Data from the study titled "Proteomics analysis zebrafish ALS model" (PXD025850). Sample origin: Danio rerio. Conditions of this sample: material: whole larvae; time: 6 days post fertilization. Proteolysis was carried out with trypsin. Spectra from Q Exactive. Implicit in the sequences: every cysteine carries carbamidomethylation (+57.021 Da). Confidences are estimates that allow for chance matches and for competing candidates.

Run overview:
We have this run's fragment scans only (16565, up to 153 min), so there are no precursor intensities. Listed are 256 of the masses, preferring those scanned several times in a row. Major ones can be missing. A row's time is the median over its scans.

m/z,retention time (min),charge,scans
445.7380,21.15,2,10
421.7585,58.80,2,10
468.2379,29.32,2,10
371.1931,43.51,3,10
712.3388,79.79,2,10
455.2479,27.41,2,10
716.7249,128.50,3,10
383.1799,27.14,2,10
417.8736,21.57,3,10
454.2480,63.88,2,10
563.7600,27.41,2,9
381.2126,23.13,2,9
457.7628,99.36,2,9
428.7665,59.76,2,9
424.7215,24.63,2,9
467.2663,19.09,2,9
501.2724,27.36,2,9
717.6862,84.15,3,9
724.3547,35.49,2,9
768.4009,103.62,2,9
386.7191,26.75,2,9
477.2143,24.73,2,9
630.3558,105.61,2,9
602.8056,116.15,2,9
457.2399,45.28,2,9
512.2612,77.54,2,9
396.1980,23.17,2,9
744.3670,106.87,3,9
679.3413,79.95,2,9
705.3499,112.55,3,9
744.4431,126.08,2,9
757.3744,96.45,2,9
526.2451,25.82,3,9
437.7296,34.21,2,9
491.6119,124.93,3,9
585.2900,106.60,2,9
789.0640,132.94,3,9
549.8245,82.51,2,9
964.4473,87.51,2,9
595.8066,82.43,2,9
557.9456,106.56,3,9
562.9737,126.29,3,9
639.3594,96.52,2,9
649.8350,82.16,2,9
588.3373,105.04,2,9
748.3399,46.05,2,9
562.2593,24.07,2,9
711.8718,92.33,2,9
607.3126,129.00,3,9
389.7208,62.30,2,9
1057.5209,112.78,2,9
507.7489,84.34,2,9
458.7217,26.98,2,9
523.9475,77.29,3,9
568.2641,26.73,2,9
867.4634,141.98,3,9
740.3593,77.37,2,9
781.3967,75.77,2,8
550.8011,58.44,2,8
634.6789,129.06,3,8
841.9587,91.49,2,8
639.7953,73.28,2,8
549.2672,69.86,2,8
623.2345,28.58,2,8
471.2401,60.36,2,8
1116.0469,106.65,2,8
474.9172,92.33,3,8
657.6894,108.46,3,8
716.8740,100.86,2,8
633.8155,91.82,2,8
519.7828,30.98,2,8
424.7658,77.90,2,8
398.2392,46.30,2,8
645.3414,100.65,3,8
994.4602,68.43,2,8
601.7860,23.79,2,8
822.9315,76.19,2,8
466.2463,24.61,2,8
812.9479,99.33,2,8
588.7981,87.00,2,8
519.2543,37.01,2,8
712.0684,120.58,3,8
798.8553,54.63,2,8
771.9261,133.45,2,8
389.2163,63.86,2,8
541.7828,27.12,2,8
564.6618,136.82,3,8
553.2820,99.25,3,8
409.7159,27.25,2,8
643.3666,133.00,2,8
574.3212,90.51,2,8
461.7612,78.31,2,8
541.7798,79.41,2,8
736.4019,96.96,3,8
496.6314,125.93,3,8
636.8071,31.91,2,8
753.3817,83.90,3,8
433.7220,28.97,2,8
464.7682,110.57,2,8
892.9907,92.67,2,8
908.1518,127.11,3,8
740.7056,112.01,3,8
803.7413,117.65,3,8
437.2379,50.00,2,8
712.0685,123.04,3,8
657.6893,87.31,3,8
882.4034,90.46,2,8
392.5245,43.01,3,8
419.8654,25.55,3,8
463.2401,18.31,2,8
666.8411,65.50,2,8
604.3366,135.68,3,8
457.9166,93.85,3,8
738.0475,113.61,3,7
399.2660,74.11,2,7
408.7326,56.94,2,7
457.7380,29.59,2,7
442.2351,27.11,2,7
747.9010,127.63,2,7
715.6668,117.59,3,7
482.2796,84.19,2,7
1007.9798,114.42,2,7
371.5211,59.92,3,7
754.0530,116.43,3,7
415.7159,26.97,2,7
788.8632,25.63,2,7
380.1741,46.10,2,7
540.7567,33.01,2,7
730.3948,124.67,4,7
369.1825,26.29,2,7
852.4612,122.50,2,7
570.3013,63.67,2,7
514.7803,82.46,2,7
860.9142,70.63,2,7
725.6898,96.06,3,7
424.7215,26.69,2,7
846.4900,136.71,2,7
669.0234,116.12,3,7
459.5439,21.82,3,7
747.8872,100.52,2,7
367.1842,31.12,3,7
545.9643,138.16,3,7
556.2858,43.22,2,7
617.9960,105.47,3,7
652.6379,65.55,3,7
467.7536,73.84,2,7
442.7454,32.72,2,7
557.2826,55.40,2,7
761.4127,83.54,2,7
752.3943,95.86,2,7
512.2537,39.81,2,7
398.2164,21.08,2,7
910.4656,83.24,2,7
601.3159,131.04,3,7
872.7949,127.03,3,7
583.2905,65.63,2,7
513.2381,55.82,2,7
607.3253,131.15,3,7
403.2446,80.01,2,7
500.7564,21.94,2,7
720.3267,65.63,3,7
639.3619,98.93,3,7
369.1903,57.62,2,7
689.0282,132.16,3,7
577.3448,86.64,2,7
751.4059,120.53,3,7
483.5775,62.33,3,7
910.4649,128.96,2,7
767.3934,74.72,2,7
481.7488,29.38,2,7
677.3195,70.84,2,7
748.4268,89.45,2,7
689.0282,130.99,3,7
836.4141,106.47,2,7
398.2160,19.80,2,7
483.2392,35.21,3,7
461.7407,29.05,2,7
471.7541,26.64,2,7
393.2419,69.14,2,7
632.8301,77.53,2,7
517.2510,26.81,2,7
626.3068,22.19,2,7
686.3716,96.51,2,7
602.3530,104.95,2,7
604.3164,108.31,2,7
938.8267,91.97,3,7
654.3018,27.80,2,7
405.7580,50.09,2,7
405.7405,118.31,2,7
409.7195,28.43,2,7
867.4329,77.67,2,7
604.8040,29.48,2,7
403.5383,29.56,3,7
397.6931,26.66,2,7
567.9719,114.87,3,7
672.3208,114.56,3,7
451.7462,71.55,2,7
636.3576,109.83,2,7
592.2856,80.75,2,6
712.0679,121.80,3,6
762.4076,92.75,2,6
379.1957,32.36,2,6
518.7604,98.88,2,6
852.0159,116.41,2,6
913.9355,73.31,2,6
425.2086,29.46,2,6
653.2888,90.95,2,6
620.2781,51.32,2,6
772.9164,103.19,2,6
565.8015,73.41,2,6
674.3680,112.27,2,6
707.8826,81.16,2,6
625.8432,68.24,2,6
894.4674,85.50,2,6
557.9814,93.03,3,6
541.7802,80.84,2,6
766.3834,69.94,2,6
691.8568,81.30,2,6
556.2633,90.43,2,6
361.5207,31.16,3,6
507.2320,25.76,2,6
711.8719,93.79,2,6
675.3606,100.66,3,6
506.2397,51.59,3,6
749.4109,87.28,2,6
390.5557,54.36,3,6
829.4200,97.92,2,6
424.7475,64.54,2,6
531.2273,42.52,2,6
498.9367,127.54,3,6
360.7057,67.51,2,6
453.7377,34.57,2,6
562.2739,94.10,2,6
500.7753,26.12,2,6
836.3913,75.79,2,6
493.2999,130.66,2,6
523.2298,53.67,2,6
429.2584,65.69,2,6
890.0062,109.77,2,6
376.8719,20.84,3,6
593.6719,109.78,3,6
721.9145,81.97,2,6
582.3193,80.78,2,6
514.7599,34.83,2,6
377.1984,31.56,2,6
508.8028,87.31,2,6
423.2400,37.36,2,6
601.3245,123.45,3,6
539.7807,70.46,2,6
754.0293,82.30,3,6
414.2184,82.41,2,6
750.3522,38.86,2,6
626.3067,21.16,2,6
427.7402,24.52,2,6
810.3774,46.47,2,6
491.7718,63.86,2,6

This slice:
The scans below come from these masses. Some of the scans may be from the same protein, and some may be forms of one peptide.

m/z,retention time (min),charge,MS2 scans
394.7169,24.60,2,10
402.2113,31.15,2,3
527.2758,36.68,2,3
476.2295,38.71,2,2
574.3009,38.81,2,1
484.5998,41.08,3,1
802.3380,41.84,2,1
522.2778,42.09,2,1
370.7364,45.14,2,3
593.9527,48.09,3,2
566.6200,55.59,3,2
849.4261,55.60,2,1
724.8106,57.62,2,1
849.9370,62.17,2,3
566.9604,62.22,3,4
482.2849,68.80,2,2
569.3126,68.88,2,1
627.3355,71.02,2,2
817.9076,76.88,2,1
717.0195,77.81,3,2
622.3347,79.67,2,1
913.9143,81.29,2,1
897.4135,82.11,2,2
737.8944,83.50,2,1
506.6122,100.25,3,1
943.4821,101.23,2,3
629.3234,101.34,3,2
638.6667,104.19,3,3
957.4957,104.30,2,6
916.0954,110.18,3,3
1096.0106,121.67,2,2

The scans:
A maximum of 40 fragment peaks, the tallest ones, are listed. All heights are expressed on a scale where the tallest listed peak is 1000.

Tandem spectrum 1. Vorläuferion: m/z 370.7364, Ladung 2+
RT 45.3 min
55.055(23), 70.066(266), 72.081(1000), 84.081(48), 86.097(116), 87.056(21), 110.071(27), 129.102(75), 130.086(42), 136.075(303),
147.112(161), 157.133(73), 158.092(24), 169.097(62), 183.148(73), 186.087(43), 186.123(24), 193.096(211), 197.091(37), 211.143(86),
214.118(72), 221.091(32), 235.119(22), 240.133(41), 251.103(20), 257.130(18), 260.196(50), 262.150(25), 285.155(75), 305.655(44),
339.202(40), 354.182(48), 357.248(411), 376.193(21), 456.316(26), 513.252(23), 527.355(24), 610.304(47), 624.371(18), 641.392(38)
Ions assigned: 147.112: y1; 260.196: y2; 357.248: y3; 456.316: y4; 527.355: y5; 641.392: y6; 214.118: b2; 285.155: b3; 129.102: y1-H2O; 130.086: y1-NH3; 624.371: y6-NH3; 197.091: b2-NH3; 186.123: a2; 158.092: int. NA-CO; 183.148: int. PL-CO; 186.087: int. NA; 211.143: int. PL; 70.066: Imm-P; 72.081: Imm-V; 84.081: Imm-K-NH3; 86.097: Imm-L/I; 87.056: Imm-N
Putative peptide: VNAVPLK (very strong)

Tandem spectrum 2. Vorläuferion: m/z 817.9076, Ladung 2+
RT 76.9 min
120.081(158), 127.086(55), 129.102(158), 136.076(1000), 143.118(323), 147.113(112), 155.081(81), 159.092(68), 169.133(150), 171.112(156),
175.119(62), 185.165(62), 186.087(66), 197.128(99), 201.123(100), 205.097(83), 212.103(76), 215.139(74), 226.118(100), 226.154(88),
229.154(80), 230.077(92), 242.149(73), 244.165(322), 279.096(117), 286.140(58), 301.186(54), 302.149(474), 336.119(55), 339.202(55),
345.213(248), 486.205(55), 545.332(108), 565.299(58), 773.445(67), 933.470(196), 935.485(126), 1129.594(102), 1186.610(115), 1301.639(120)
Ions assigned: 147.113: y1; 244.165: y2; 345.213: y3; 545.332: y5; 773.445: y7; 933.470: y8; 1129.594: y10; 565.299: y10(2+); 1186.610: y11; 1301.639: y12; 171.112: b2; 129.102: y1-H2O; 226.154: y2-H2O; 143.118: a2; 127.086: int. GP-CO; 155.081: int. GP; 169.133: int. PV-CO; 197.128: int. PV; 201.123: int. VT; 279.096: int. YD; 336.119: int. YDG; 486.205: int. PVCE; 136.076: Imm-Y
Putative peptide: GLYDGPVCEVTVTPK (very strong)

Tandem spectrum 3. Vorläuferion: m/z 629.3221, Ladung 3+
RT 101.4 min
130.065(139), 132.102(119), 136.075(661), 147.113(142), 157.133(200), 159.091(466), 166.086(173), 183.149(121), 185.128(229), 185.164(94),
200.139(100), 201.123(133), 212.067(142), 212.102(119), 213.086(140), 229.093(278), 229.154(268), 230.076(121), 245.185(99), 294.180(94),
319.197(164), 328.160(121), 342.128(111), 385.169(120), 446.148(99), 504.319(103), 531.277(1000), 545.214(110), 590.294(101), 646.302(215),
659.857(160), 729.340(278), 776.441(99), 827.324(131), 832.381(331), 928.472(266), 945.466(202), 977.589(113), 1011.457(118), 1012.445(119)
Ions assigned: 147.113: y1; 319.197: y3; 531.277: y5; 646.302: y6; 832.381: y7; 945.466: y8; 185.128: b2; 729.340: b8; 157.133: a2; 213.086: int. DP; 385.169: int. PDAT; 159.091: Imm-W
Putative peptide: IAVGSDADLVLWDPDATK (strong)

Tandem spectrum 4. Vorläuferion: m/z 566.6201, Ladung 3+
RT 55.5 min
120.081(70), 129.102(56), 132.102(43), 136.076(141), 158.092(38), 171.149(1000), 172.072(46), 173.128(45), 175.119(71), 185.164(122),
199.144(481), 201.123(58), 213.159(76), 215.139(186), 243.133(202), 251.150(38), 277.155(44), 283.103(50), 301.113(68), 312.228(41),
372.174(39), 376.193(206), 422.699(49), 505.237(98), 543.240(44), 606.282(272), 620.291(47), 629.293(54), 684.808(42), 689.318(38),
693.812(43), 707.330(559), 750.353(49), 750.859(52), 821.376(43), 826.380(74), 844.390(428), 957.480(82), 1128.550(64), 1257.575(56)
Ions assigned: 175.119: y1; 376.193: y4; 505.237: y5; 606.282: y6; 707.330: y7; 844.390: y8; 422.699: y8(2+); 957.480: y9; 1257.575: y12; 629.293: y12(2+); 693.812: y13(2+); 750.353: y14(2+); 199.144: b2; 312.228: b3; 158.092: y1-NH3; 689.318: y7-H2O; 826.380: y8-H2O; 620.291: y12-H2O(2+); 684.808: y13-H2O(2+); 171.149: a2; 172.072: int. GN; 185.164: int. VL-CO; 213.159: int. VL; 215.139: int. LE-CO; 243.133: int. LE; 251.150: int. LH; 283.103: int. EGN-H2O; 301.113: int. EGN; 372.174: int. LEE; 750.859: y14(2+) iso1
Putative peptide: VVLEEGNLHTTEGSGR (very strong)

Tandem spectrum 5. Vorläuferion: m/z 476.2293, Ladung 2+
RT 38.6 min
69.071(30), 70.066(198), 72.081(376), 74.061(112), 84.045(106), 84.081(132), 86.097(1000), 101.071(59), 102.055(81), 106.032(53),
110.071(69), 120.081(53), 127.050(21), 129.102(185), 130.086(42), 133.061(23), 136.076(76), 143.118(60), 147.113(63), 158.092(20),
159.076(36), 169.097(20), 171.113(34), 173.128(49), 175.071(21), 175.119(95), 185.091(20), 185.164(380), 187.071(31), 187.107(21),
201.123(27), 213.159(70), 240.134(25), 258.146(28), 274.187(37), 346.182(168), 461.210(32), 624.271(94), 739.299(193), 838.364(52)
Ions assigned: 175.119: y1; 346.182: y3; 461.210: y4; 624.271: y5; 739.299: y6; 838.364: y7; 213.159: b2; 158.092: y1-NH3; 185.164: a2; 72.081: Imm-V; 86.097: Imm-L/I; 136.076: Imm-Y
Putative peptide: IVDYDGNR (very strong)

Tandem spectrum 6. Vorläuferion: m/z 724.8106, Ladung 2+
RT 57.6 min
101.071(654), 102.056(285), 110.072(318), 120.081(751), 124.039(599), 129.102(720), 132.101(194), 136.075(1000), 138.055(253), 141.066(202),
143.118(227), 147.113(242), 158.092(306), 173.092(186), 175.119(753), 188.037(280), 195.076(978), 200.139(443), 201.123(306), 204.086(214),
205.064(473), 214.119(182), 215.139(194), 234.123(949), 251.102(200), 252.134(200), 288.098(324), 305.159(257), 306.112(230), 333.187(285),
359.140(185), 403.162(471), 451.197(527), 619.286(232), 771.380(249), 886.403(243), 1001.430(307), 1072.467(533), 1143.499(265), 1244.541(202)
Ions assigned: 175.119: y1; 333.187: y3; 771.380: y6; 886.403: y7; 1001.430: y8; 1072.467: y9; 1143.499: y10; 1244.541: y11; 205.064: b2; 306.112: b3; 158.092: y1-NH3; 141.066: b2-CH4SO; 288.098: b3-H2O; 359.140: b4-H2O; 101.071: Imm-Q; 120.081: Imm-F; 136.075: Imm-Y
Putative peptide: GM[+15.9949]TAADDFYQGTR (very strong)

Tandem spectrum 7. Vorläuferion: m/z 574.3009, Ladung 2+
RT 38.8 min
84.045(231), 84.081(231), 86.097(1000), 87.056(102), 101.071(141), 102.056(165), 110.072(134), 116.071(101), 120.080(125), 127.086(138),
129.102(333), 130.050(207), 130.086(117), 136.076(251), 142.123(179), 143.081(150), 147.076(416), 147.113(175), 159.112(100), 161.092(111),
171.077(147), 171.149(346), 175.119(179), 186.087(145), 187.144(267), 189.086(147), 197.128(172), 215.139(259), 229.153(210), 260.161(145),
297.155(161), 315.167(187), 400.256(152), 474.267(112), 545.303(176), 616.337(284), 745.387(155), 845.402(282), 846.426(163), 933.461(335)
Ions assigned: 175.119: y1; 474.267: y4; 545.303: y5; 616.337: y6; 745.387: y7; 846.426: y8; 933.461: y9; 215.139: b2; 197.128: b2-H2O; 187.144: a2; 84.045: Imm-E-H2O; 86.097: Imm-L/I; 102.056: Imm-E
Putative peptide: LTSTEAATTPR (very strong)

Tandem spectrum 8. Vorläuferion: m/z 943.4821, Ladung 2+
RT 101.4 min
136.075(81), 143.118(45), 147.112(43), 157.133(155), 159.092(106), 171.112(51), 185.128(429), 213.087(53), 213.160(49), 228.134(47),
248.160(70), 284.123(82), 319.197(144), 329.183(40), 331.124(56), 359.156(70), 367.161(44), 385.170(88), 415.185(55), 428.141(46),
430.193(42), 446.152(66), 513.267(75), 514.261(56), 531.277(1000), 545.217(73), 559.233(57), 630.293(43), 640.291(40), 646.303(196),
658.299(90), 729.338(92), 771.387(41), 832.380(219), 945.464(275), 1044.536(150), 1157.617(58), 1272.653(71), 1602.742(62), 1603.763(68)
Same neutral mass as scan 3, at another charge and at about the same time. The peaks in common include that scan's b2, b8, y1, y3, y5, y6, y7 and y8.
Ions assigned: 147.112: y1; 248.160: y2; 319.197: y3; 531.277: y5; 646.303: y6; 832.380: y7; 945.464: y8; 1044.536: y9; 1157.617: y10; 1272.653: y11; 185.128: b2; 729.338: b8; 513.267: y5-H2O; 157.133: a2; 143.118: int. AV-CO; 171.112: int. AV; 213.087: int. DP; 213.160: int. LV; 228.134: int. AVG; 284.123: int. PDA; 331.124: int. GSDA; 359.156: int. VGSD; 385.170: int. PDAT; 159.092: Imm-W
Putative peptide: IAVGSDADLVLWDPDATK (very strong)

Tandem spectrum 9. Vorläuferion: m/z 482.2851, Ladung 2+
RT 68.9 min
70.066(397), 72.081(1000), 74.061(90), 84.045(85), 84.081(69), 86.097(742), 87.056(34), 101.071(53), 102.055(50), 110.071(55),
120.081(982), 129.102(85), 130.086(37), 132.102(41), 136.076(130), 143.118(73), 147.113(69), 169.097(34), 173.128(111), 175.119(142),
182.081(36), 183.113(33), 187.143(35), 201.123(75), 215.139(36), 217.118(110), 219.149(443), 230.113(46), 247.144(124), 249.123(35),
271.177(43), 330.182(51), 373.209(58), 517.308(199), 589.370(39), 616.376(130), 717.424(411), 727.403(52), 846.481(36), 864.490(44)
Ions assigned: 175.119: y1; 517.308: y4; 616.376: y5; 717.424: y6; 864.490: y7; 247.144: b2; 271.177: y2-NH3; 846.481: y7-H2O; 330.182: b3-H2O; 219.149: a2; 173.128: int. TV-CO; 183.113: int. TV-H2O; 201.123: int. TV; 230.113: int. TQ; 249.123: int. FT; 72.081: Imm-V; 74.061: Imm-T; 84.045: Imm-Q-NH3; 86.097: Imm-L/I; 101.071: Imm-Q; 120.081: Imm-F
Putative peptide: VFTVTQIR (very strong)

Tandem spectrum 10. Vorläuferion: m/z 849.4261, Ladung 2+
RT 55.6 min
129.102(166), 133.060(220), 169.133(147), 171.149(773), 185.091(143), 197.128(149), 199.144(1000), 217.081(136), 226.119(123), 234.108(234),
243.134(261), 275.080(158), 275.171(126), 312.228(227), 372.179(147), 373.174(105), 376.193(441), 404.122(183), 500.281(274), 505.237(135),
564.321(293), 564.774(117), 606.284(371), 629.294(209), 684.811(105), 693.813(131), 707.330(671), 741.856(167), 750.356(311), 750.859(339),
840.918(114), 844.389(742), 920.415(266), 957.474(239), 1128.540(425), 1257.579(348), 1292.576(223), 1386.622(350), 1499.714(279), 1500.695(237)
Same neutral mass as scan 4, at another charge and at about the same time. Shared peaks include scan 4's y6, y7, y8, y9, y12, y12(2+), y13(2+) and y14(2+).
Ions assigned: 376.193: y4; 505.237: y5; 606.284: y6; 707.330: y7; 844.389: y8; 957.474: y9; 1128.540: y11; 564.774: y11(2+); 1257.579: y12; 629.294: y12(2+); 1386.622: y13; 693.813: y13(2+); 1499.714: y14; 750.356: y14(2+); 199.144: b2; 312.228: b3; 684.811: y13-H2O(2+); 171.149: a2; 840.918: p-NH3(2+); 243.134: int. LE; 372.179: int. LEE; 750.859: y14(2+) iso1
Putative peptide: VVLEEGNLHTTEGSGR (very strong)

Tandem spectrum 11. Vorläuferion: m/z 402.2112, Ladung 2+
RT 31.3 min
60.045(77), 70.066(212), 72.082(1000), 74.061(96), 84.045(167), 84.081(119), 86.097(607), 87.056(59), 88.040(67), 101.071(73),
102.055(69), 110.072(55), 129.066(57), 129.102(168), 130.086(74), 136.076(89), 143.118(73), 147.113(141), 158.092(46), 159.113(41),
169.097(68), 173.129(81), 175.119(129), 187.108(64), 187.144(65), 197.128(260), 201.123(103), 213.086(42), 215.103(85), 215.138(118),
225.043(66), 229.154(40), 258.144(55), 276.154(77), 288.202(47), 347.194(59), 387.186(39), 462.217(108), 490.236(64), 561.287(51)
Ions assigned: 147.113: y1; 276.154: y2; 215.103: b2; 129.102: y1-H2O; 130.086: y1-NH3; 387.186: y3-H2O; 187.108: a2; 258.144: a3; 72.082: Imm-V; 84.045: Imm-E-H2O; 84.081: Imm-K-NH3; 86.097: Imm-L/I; 88.040: Imm-D; 102.055: Imm-E
Putative peptide: VDAIEEK (strong)

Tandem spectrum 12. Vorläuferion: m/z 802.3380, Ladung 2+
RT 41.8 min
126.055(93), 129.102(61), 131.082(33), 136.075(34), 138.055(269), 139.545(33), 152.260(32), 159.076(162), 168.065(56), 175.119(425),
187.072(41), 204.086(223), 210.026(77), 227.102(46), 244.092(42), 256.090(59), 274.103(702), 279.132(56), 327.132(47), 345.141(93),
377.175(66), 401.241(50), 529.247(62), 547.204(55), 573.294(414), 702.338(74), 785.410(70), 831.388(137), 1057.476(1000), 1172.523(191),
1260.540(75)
Ions assigned: 175.119: y1; 377.175: y3; 573.294: y5; 702.338: y6; 831.388: y7; 1057.476: y9; 529.247: y9(2+); 1172.523: y10; 159.076: b2; 274.103: b3; 345.141: b4; 547.204: b6; 256.090: b3-H2O; 327.132: b4-H2O; 131.082: a2; 187.072: int. DA; 227.102: int. PE; 244.092: int. GDA
Putative peptide: TGDASDPEEEPVSDR (very strong)

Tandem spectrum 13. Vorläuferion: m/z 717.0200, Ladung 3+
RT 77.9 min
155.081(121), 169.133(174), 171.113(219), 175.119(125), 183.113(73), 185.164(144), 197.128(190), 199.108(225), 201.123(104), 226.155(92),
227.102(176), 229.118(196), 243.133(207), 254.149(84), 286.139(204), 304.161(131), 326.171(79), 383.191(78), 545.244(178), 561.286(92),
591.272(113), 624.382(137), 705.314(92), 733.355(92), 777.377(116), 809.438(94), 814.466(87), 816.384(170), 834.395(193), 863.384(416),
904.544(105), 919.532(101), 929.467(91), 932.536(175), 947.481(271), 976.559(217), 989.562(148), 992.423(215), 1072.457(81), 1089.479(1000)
Ions assigned: 175.119: y1; 304.161: y2; 591.272: y5; 705.314: y6; 863.384: y8; 992.423: y9; 1089.479: y10; 545.244: y10(2+); 171.113: b2; 733.355: b7; 834.395: b8; 947.481: b9; 1072.457: y10-NH3; 816.384: b8-H2O; 929.467: b9-H2O; 199.108: int. PE-CO; 227.102: int. PE
Putative peptide: AVGKDDFTLIPEGTNGTEER (very strong)

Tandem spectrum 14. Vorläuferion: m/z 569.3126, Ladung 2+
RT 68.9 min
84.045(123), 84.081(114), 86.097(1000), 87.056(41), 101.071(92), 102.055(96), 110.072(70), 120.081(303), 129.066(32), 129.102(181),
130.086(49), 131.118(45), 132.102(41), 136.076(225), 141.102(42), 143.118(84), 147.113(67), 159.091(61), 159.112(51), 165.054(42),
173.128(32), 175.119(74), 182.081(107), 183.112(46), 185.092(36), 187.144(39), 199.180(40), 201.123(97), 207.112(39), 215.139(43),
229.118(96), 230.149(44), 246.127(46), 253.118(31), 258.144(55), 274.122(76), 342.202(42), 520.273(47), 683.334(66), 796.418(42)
Ions assigned: 147.113: y1; 520.273: y5; 683.334: y6; 796.418: y7; 229.118: b2; 342.202: b3; 129.102: y1-H2O; 130.086: y1-NH3; 258.144: y2-NH3; 201.123: a2; 84.045: Imm-Q-NH3; 84.081: Imm-K-NH3; 86.097: Imm-L/I; 101.071: Imm-Q; 136.076: Imm-Y
Putative peptide: IDILYTGSQK (very strong)

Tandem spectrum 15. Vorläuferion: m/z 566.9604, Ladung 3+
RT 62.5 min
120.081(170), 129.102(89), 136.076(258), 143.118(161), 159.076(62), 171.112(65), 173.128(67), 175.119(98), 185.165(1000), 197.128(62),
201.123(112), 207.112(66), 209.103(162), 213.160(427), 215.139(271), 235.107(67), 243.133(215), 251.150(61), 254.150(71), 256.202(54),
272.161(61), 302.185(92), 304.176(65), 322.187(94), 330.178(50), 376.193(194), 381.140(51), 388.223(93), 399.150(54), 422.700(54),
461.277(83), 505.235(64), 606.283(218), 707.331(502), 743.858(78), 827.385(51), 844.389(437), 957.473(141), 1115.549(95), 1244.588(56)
Ions assigned: 175.119: y1; 376.193: y4; 505.235: y5; 606.283: y6; 707.331: y7; 844.389: y8; 422.700: y8(2+); 957.473: y9; 1115.549: y11; 1244.588: y12; 743.858: y14(2+); 213.160: b2; 185.165: a2; 159.076: int. GT; 197.128: int. TL-H2O; 215.139: int. TL; 243.133: int. LE; 251.150: int. LH; 254.150: int. GTL-H2O; 272.161: int. GTL
Putative peptide: IVLEEGTLHTTEGSGR (very strong)

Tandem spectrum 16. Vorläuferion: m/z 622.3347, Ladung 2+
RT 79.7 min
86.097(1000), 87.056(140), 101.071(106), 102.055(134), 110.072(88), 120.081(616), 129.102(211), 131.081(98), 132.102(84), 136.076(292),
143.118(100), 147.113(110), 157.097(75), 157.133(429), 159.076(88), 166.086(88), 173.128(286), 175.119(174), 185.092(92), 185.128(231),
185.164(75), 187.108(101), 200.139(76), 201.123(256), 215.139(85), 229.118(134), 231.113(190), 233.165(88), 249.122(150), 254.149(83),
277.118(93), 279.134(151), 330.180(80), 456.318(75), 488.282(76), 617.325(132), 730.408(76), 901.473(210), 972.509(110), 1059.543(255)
Ions assigned: 175.119: y1; 488.282: y4; 617.325: y5; 730.408: y6; 901.473: y8; 972.509: y9; 1059.543: y10; 185.128: b2; 254.149: b3-H2O; 157.133: a2; 131.081: int. SA-CO; 159.076: int. SA; 173.128: int. LS-CO; 201.123: int. LS; 86.097: Imm-L/I; 87.056: Imm-N; 102.055: Imm-E
Putative peptide: ALSAGNLEEAIR (very strong)

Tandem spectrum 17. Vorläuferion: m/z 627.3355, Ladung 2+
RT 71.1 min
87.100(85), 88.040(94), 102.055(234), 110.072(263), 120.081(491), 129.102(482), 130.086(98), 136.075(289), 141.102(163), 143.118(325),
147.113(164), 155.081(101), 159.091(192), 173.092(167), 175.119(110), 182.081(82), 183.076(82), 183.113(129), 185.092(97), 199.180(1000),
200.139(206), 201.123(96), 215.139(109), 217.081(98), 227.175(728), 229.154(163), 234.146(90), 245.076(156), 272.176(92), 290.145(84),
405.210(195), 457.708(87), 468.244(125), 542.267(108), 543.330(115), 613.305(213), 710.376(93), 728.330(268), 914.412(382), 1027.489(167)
Ions assigned: 147.113: y1; 405.210: y4; 542.267: y5; 613.305: y6; 728.330: y7; 914.412: y8; 457.708: y8(2+); 1027.489: y9; 227.175: b2; 129.102: y1-H2O; 130.086: y1-NH3; 199.180: a2; 88.040: Imm-D; 110.072: Imm-H; 159.091: Imm-W
Putative peptide: LLIWDAHSGNK (very strong)

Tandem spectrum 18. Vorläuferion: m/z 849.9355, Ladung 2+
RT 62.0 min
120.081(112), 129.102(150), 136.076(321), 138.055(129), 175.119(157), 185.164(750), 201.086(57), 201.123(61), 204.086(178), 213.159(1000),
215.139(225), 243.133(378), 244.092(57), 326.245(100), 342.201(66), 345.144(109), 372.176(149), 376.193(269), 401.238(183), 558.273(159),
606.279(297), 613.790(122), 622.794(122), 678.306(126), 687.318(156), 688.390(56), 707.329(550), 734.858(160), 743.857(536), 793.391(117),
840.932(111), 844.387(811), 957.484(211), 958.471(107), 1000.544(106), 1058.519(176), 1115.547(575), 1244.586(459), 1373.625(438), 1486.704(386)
The same neutral mass as scan 15, in a different charge state and at about the same time. The peaks in common include that scan's y1, y4, y6, y7, y8, y11, y12 and y14(2+).
Ions assigned: 175.119: y1; 376.193: y4; 606.279: y6; 707.329: y7; 844.387: y8; 1058.519: y10; 1115.547: y11; 558.273: y11(2+); 1244.586: y12; 622.794: y12(2+); 1373.625: y13; 687.318: y13(2+); 1486.704: y14; 743.857: y14(2+); 793.391: y15(2+); 213.159: b2; 326.245: b3; 613.790: y12-H2O(2+); 678.306: y13-H2O(2+); 734.858: y14-H2O(2+); 185.164: a2; 840.932: p-H2O(2+); 215.139: int. TL; 243.133: int. LE; 342.201: int. VLE; 372.176: int. LEE
Putative peptide: IVLEEGTLHTTEGSGR (very strong)

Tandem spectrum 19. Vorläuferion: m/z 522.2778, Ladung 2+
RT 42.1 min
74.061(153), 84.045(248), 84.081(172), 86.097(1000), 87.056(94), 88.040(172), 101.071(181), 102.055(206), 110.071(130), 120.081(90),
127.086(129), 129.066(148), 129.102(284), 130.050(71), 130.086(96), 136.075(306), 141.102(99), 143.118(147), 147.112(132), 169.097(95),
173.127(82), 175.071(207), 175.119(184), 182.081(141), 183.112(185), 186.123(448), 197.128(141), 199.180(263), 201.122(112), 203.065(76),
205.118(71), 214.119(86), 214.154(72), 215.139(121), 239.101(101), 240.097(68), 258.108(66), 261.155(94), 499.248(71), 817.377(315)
Ions assigned: 175.119: y1; 817.377: y7; 199.180: a2; 240.097: int. GAE-H2O; 258.108: int. GAE; 84.045: Imm-E-H2O; 86.097: Imm-L/I; 101.071: Imm-Q; 102.055: Imm-E
Putative peptide: LLGAEEQQR (moderate)

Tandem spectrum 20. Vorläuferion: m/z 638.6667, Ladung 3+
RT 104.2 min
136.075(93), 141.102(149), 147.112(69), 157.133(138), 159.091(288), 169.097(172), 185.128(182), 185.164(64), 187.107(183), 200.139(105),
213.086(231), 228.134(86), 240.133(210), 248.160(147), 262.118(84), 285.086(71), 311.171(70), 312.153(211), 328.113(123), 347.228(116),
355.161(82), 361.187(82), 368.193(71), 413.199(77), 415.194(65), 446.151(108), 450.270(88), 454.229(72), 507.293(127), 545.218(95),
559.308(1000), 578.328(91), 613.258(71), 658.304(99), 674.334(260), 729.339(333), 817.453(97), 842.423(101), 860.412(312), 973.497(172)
Ions assigned: 147.112: y1; 248.160: y2; 347.228: y3; 559.308: y5; 674.334: y6; 860.412: y7; 973.497: y8; 185.128: b2; 729.339: b8; 842.423: b9; 157.133: a2; 213.086: int. DP; 228.134: int. AVG; 312.153: int. PDV; 328.113: int. DPD; 413.199: int. PDVT; 415.194: int. LWD; 159.091: Imm-W
Putative peptide: IAVGSDADLVLWDPDVTK (very strong)

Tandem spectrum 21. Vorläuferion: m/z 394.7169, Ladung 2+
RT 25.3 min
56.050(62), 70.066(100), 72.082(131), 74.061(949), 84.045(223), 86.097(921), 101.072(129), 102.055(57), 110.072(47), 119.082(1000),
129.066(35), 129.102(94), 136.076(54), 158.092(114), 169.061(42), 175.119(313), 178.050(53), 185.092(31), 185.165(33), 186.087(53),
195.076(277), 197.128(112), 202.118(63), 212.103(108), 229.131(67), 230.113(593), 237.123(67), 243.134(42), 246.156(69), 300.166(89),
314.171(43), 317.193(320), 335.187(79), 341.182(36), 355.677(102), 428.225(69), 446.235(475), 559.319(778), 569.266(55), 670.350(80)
Ions assigned: 175.119: y1; 246.156: y2; 317.193: y3; 446.235: y4; 559.319: y5; 230.113: b2; 158.092: y1-NH3; 229.131: y2-NH3; 300.166: y3-NH3; 428.225: y4-H2O; 670.350: y6-NH3; 335.187: y6-H2O(2+); 212.103: b2-H2O; 74.061: a1; 202.118: a2; 243.134: int. IE; 314.171: int. IEA; 84.045: Imm-E-H2O; 86.097: Imm-L/I; 101.072: Imm-Q; 102.055: Imm-E
Putative peptide: TQIEAAR (very strong)

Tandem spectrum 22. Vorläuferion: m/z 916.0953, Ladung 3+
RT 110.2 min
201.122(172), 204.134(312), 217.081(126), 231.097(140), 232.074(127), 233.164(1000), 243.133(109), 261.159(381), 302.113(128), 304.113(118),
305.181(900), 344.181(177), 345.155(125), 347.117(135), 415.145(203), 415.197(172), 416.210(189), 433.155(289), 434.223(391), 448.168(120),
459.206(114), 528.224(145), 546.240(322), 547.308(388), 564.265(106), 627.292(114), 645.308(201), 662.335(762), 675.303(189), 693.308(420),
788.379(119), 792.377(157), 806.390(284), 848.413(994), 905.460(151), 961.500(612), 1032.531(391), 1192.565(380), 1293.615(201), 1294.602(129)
Ions assigned: 204.134: y2; 305.181: y3; 434.223: y4; 547.308: y5; 662.335: y6; 848.413: y7; 961.500: y8; 1032.531: y9; 1192.565: y10; 1293.615: y11; 261.159: b2; 564.265: b5; 693.308: b6; 806.390: b7; 905.460: b8; 416.210: y4-H2O; 645.308: y6-NH3; 675.303: b6-H2O; 788.379: b7-H2O; 233.164: a2; 201.122: int. IS; 217.081: int. DT; 231.097: int. TE; 232.074: int. CA; 243.133: int. EI; 302.113: int. WD; 304.113: int. SDT; 344.181: int. TEI; 347.117: int. SSGD; 415.197: int. LWD; 433.155: int. SDTE; 459.206: int. DTEI
Putative peptide: FISDTEIVTSSGDTTCALWDLETGK (very strong)

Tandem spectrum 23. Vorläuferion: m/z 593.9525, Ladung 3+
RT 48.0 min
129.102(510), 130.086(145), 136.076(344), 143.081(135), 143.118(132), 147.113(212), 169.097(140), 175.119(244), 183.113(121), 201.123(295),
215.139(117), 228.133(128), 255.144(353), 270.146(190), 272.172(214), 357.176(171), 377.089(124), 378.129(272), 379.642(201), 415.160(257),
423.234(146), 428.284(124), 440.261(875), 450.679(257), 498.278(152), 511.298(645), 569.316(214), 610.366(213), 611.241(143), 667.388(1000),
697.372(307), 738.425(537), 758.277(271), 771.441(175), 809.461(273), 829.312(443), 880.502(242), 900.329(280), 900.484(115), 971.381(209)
Ions assigned: 175.119: y1; 272.172: y2; 440.261: y4; 511.298: y5; 610.366: y6; 667.388: y7; 738.425: y8; 809.461: y9; 880.502: y10; 143.081: b2; 611.241: b6; 758.277: b7; 379.642: b7(2+); 829.312: b8; 415.160: b8(2+); 450.679: b9(2+); 971.381: b10; 255.144: y2-NH3; 423.234: y4-NH3; 169.097: int. AP; 228.133: int. AGV
Putative peptide: AAHDTDM[+15.9949]AAAAAGVAPAPR (very strong)

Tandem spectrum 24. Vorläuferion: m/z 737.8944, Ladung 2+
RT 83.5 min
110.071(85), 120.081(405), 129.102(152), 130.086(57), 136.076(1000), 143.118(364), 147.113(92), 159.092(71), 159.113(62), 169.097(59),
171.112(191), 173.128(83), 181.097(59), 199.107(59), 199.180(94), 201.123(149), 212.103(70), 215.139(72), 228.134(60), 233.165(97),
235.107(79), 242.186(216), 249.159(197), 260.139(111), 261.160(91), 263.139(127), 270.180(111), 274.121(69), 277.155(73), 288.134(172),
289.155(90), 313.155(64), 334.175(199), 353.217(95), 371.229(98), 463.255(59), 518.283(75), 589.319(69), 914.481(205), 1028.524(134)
Ions assigned: 147.113: y1; 518.283: y4; 589.319: y5; 914.481: y8; 1028.524: y9; 171.112: b2; 334.175: b3; 129.102: y1-H2O; 130.086: y1-NH3; 143.118: a2; 212.103: int. NP; 228.134: int. IN; 235.107: int. AY; 249.159: int. YI-CO; 277.155: int. YI; 136.076: Imm-Y
Putative peptide: VAYINPDLALEEK (very strong)

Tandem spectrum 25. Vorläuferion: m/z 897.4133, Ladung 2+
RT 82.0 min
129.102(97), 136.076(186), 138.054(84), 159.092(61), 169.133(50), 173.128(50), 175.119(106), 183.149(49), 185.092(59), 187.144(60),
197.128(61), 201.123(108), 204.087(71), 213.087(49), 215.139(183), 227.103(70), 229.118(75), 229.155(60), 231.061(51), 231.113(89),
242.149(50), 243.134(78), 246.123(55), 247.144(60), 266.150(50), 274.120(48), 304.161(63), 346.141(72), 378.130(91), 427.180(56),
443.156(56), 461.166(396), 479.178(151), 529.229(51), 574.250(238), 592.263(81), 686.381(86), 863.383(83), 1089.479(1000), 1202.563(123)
Relative to scan 13, this peptide measures about 355.23 Da lighter. Shared peaks include scan 13's y1, y2, y8 and y10. Moved by the same mass: scan 13's b7 to 378.130 (b3 here), b8 to 479.178 (b4 here), b9 to 592.263 (b5 here).
Ions assigned: 175.119: y1; 304.161: y2; 863.383: y8; 1089.479: y10; 1202.563: y11; 231.061: b2; 378.130: b3; 479.178: b4; 592.263: b5; 461.166: b4-H2O; 574.250: b5-H2O; 187.144: int. TL-CO; 197.128: int. TL-H2O; 215.139: int. TL; 227.103: int. PE
Putative peptide: DDFTLIPEGTNGTEER (very strong)

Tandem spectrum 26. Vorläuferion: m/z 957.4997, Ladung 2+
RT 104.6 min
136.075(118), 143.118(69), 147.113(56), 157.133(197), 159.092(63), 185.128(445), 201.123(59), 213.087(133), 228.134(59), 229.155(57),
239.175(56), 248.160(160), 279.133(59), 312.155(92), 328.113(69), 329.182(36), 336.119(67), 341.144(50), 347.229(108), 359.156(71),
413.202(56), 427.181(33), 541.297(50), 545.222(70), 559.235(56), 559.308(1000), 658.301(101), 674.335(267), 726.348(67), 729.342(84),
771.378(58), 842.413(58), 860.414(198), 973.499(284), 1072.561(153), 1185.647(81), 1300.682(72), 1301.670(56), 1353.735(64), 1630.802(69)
The same neutral mass as scan 20, in a different charge state and at about the same time. Shared peaks include that scan's b8, y1, y2, y3, y5, y6, y7 and y8.
Ions assigned: 147.113: y1; 248.160: y2; 347.229: y3; 559.308: y5; 674.335: y6; 860.414: y7; 973.499: y8; 1072.561: y9; 1185.647: y10; 1300.682: y11; 1630.802: y15; 185.128: b2; 729.342: b8; 541.297: y5-H2O; 157.133: a2; 201.123: int. VT; 213.087: int. DP; 228.134: int. AVG; 312.155: int. PDV; 328.113: int. DPD; 359.156: int. VGSD; 413.202: int. PDVT; 427.181: int. DPDV; 159.092: Imm-W
Putative peptide: IAVGSDADLVLWDPDVTK (very strong)

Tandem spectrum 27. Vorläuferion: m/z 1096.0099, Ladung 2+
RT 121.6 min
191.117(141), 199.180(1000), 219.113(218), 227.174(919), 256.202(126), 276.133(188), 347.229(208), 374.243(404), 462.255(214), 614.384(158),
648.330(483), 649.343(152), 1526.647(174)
Ions assigned: 347.229: y3; 462.255: y4; 648.330: y5; 1526.647: y12; 227.174: b2; 374.243: b3; 199.180: a2; 191.117: int. FA-CO; 219.113: int. FA; 276.133: int. FAG
Putative peptide: LIFAGYDDFNCNIWDSLK (strong)

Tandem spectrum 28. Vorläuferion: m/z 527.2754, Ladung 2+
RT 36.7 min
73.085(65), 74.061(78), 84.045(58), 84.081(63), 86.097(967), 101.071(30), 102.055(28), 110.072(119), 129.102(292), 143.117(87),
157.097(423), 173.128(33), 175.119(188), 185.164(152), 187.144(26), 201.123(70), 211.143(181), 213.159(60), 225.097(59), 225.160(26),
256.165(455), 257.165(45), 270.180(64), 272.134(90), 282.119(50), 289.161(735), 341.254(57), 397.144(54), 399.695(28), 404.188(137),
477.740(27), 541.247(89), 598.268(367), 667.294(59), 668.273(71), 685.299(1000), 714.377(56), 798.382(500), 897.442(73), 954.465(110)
Ions assigned: 175.119: y1; 289.161: y2; 404.188: y3; 541.247: y4; 598.268: y5; 685.299: y6; 798.382: y7; 399.695: y7(2+); 954.465: y9; 477.740: y9(2+); 157.097: b2; 256.165: b3; 272.134: y2-NH3; 667.294: y6-H2O; 668.273: y6-NH3; 129.102: a2; 173.128: int. LS-CO; 185.164: int. VL-CO; 201.123: int. LS; 213.159: int. VL; 270.180: int. GVL; 282.119: int. SGH; 397.144: int. SGHD; 86.097: Imm-L/I; 110.072: Imm-H
Putative peptide: VGVLSGHDNR (very strong)

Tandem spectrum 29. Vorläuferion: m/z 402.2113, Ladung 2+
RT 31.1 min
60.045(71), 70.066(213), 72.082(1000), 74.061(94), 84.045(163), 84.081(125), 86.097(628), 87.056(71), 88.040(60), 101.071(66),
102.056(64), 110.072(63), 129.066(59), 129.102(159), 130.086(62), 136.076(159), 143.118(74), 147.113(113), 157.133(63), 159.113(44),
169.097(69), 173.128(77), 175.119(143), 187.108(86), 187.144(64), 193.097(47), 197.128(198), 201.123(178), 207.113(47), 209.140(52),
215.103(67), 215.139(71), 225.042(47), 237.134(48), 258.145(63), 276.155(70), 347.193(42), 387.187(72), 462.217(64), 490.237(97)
The same precursor as scan 11 and at about the same time. Shared peaks include that scan's b2, y1 and y2.
Ions assigned: 147.113: y1; 276.155: y2; 215.103: b2; 129.102: y1-H2O; 130.086: y1-NH3; 387.187: y3-H2O; 187.108: a2; 258.145: a3; 72.082: Imm-V; 84.045: Imm-E-H2O; 84.081: Imm-K-NH3; 86.097: Imm-L/I; 88.040: Imm-D; 102.056: Imm-E
Putative peptide: VDAIEEK (strong)

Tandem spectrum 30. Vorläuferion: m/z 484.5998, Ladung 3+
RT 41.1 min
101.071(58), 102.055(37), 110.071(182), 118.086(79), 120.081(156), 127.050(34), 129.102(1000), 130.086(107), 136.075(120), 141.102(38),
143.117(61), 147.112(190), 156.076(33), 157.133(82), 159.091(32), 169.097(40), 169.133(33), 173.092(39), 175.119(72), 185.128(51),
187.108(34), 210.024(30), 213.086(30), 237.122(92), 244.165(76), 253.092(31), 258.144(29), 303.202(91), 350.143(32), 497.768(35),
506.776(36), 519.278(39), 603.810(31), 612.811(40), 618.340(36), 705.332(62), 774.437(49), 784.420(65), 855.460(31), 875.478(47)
Ions assigned: 147.112: y1; 303.202: y3; 519.278: y5; 618.340: y6; 774.437: y8; 875.478: y9; 506.776: y10(2+); 612.811: y12(2+); 603.810: b12(2+); 129.102: y1-H2O; 130.086: y1-NH3; 497.768: y10-H2O(2+); 258.144: int. TGV; 350.143: int. PDH; 110.071: Imm-H
Putative peptide: VKPDHTGVVTDGVK (very strong)

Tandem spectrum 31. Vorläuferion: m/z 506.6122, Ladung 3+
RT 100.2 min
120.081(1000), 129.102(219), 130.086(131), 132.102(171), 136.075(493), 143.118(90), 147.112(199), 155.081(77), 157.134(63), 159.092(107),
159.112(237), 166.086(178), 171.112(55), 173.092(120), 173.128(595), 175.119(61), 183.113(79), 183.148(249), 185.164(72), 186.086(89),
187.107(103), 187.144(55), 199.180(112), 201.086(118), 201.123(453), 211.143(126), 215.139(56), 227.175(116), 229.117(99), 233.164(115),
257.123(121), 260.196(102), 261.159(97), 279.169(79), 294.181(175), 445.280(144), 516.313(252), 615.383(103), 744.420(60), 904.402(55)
Ions assigned: 147.112: y1; 260.196: y2; 445.280: y4; 516.313: y5; 615.383: y6; 744.420: y7; 201.123: b2; 129.102: y1-H2O; 130.086: y1-NH3; 183.113: b2-H2O; 173.128: a2; 257.123: int. AGQ; 136.075: Imm-Y
Putative peptide: SLEPIYAEVAGQLK (very strong)

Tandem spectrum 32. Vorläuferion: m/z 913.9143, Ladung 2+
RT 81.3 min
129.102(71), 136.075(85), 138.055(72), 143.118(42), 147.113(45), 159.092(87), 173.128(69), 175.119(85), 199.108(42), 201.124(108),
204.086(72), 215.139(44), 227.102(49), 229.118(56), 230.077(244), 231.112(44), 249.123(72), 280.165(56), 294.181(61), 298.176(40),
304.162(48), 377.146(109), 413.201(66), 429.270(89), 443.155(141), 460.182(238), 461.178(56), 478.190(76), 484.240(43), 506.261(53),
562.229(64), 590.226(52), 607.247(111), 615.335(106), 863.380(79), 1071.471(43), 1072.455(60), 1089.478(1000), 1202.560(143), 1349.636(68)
Ions assigned: 175.119: y1; 304.162: y2; 863.380: y8; 1089.478: y10; 1202.560: y11; 1349.636: y12; 230.077: b2; 377.146: b3; 478.190: b4; 1071.471: y10-H2O; 1072.455: y10-NH3; 460.182: b4-H2O; 607.247: b5-H2O; 199.108: int. PE-CO; 227.102: int. PE; 231.112: int. FT-H2O; 249.123: int. FT
Putative peptide: DNFTFIPEGTNGTEER (very strong)

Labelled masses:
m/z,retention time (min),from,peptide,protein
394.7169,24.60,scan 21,TQIEAAR,gnb3b
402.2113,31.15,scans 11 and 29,VDAIEEK,pdia2
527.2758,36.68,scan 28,VGVLSGHDNR,gnb3b
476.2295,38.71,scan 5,IVDYDGNR,pdia2
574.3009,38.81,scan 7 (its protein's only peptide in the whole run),LTSTEAATTPR,epb41a (rests on one peptide)
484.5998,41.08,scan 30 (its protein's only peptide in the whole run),VKPDHTGVVTDGVK,etfb (rests on one peptide)
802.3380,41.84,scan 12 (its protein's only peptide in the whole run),TGDASDPEEEPVSDR,ppp6r3 (rests on one peptide)
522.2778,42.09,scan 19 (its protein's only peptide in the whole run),LLGAEEQQR (uncertain),"itga3b, if the peptide is right (rests on one peptide)"
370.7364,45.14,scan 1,VNAVPLK,gnb3b
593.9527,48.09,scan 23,AAHDTDM[+15.9949]AAAAAGVAPAPR,gnb3b
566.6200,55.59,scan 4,VVLEEGNLHTTEGSGR,a variant or close relative of dpysl2b
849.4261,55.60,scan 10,VVLEEGNLHTTEGSGR,a variant or close relative of dpysl2b
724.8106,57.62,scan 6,GM[+15.9949]TAADDFYQGTR,dpysl2b
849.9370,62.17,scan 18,IVLEEGTLHTTEGSGR,dpysl2b
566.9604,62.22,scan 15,IVLEEGTLHTTEGSGR,dpysl2b
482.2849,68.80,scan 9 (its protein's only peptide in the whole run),VFTVTQIR,sv2bb (rests on one peptide)
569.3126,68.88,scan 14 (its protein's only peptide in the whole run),IDILYTGSQK,agxtb (rests on one peptide)
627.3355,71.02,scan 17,LLIWDAHSGNK,gnb3b
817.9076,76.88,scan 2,GLYDGPVCEVTVTPK,a variant or close relative of dpysl2b
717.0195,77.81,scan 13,AVGKDDFTLIPEGTNGTEER,dpysl2b
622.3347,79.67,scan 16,ALSAGNLEEAIR,stip1
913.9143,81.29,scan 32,DNFTFIPEGTNGTEER,a variant or close relative of dpysl2b
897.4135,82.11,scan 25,DDFTLIPEGTNGTEER,dpysl2b
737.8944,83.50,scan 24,VAYINPDLALEEK,stip1
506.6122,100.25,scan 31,SLEPIYAEVAGQLK,pdia2
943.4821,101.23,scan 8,IAVGSDADLVLWDPDATK,a variant or close relative of dpysl2b
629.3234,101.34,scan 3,IAVGSDADLVLWDPDATK,a variant or close relative of dpysl2b
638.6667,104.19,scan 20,IAVGSDADLVLWDPDVTK,dpysl2b
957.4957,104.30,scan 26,IAVGSDADLVLWDPDVTK,dpysl2b
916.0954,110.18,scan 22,FISDTEIVTSSGDTTCALWDLETGK,gnb3b
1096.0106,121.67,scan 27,LIFAGYDDFNCNIWDSLK,gnb3b

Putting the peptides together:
- Scans 1, 17, 21, 22, 23, 27 and 28: 7 peptides of Guanine nucleotide-binding protein G(I)/G(S)/G(T) subunit beta-3b isoform X1 (gnb3b, A0AC58HXX6). These scans cover residues 16-22, 24-42, 79-96, 149-173, 282-299 and 303-312 of its 338 residues.
- Scans 2, 3, 4, 6, 8, 10, 13, 15, 18, 20, 25, 26 and 32: 9 peptides of Dihydropyrimidinase-related protein 2b isoform X1 (dpysl2b, A0AC58GKC7) or of its close relatives.
- Scans 5, 11, 29 and 31: 3 peptides of Protein disulfide-isomerase A2 isoform X1 (pdia2, A0AC58HIL2). These scans cover residues 90-103, 114-120 and 489-496 of its 555 residues.
- Scans 16 and 24: 2 peptides of Stress-induced-phosphoprotein 1 (stip1, Q5RKM3). These scans cover residues 14-25 and 351-363 of its 542 residues.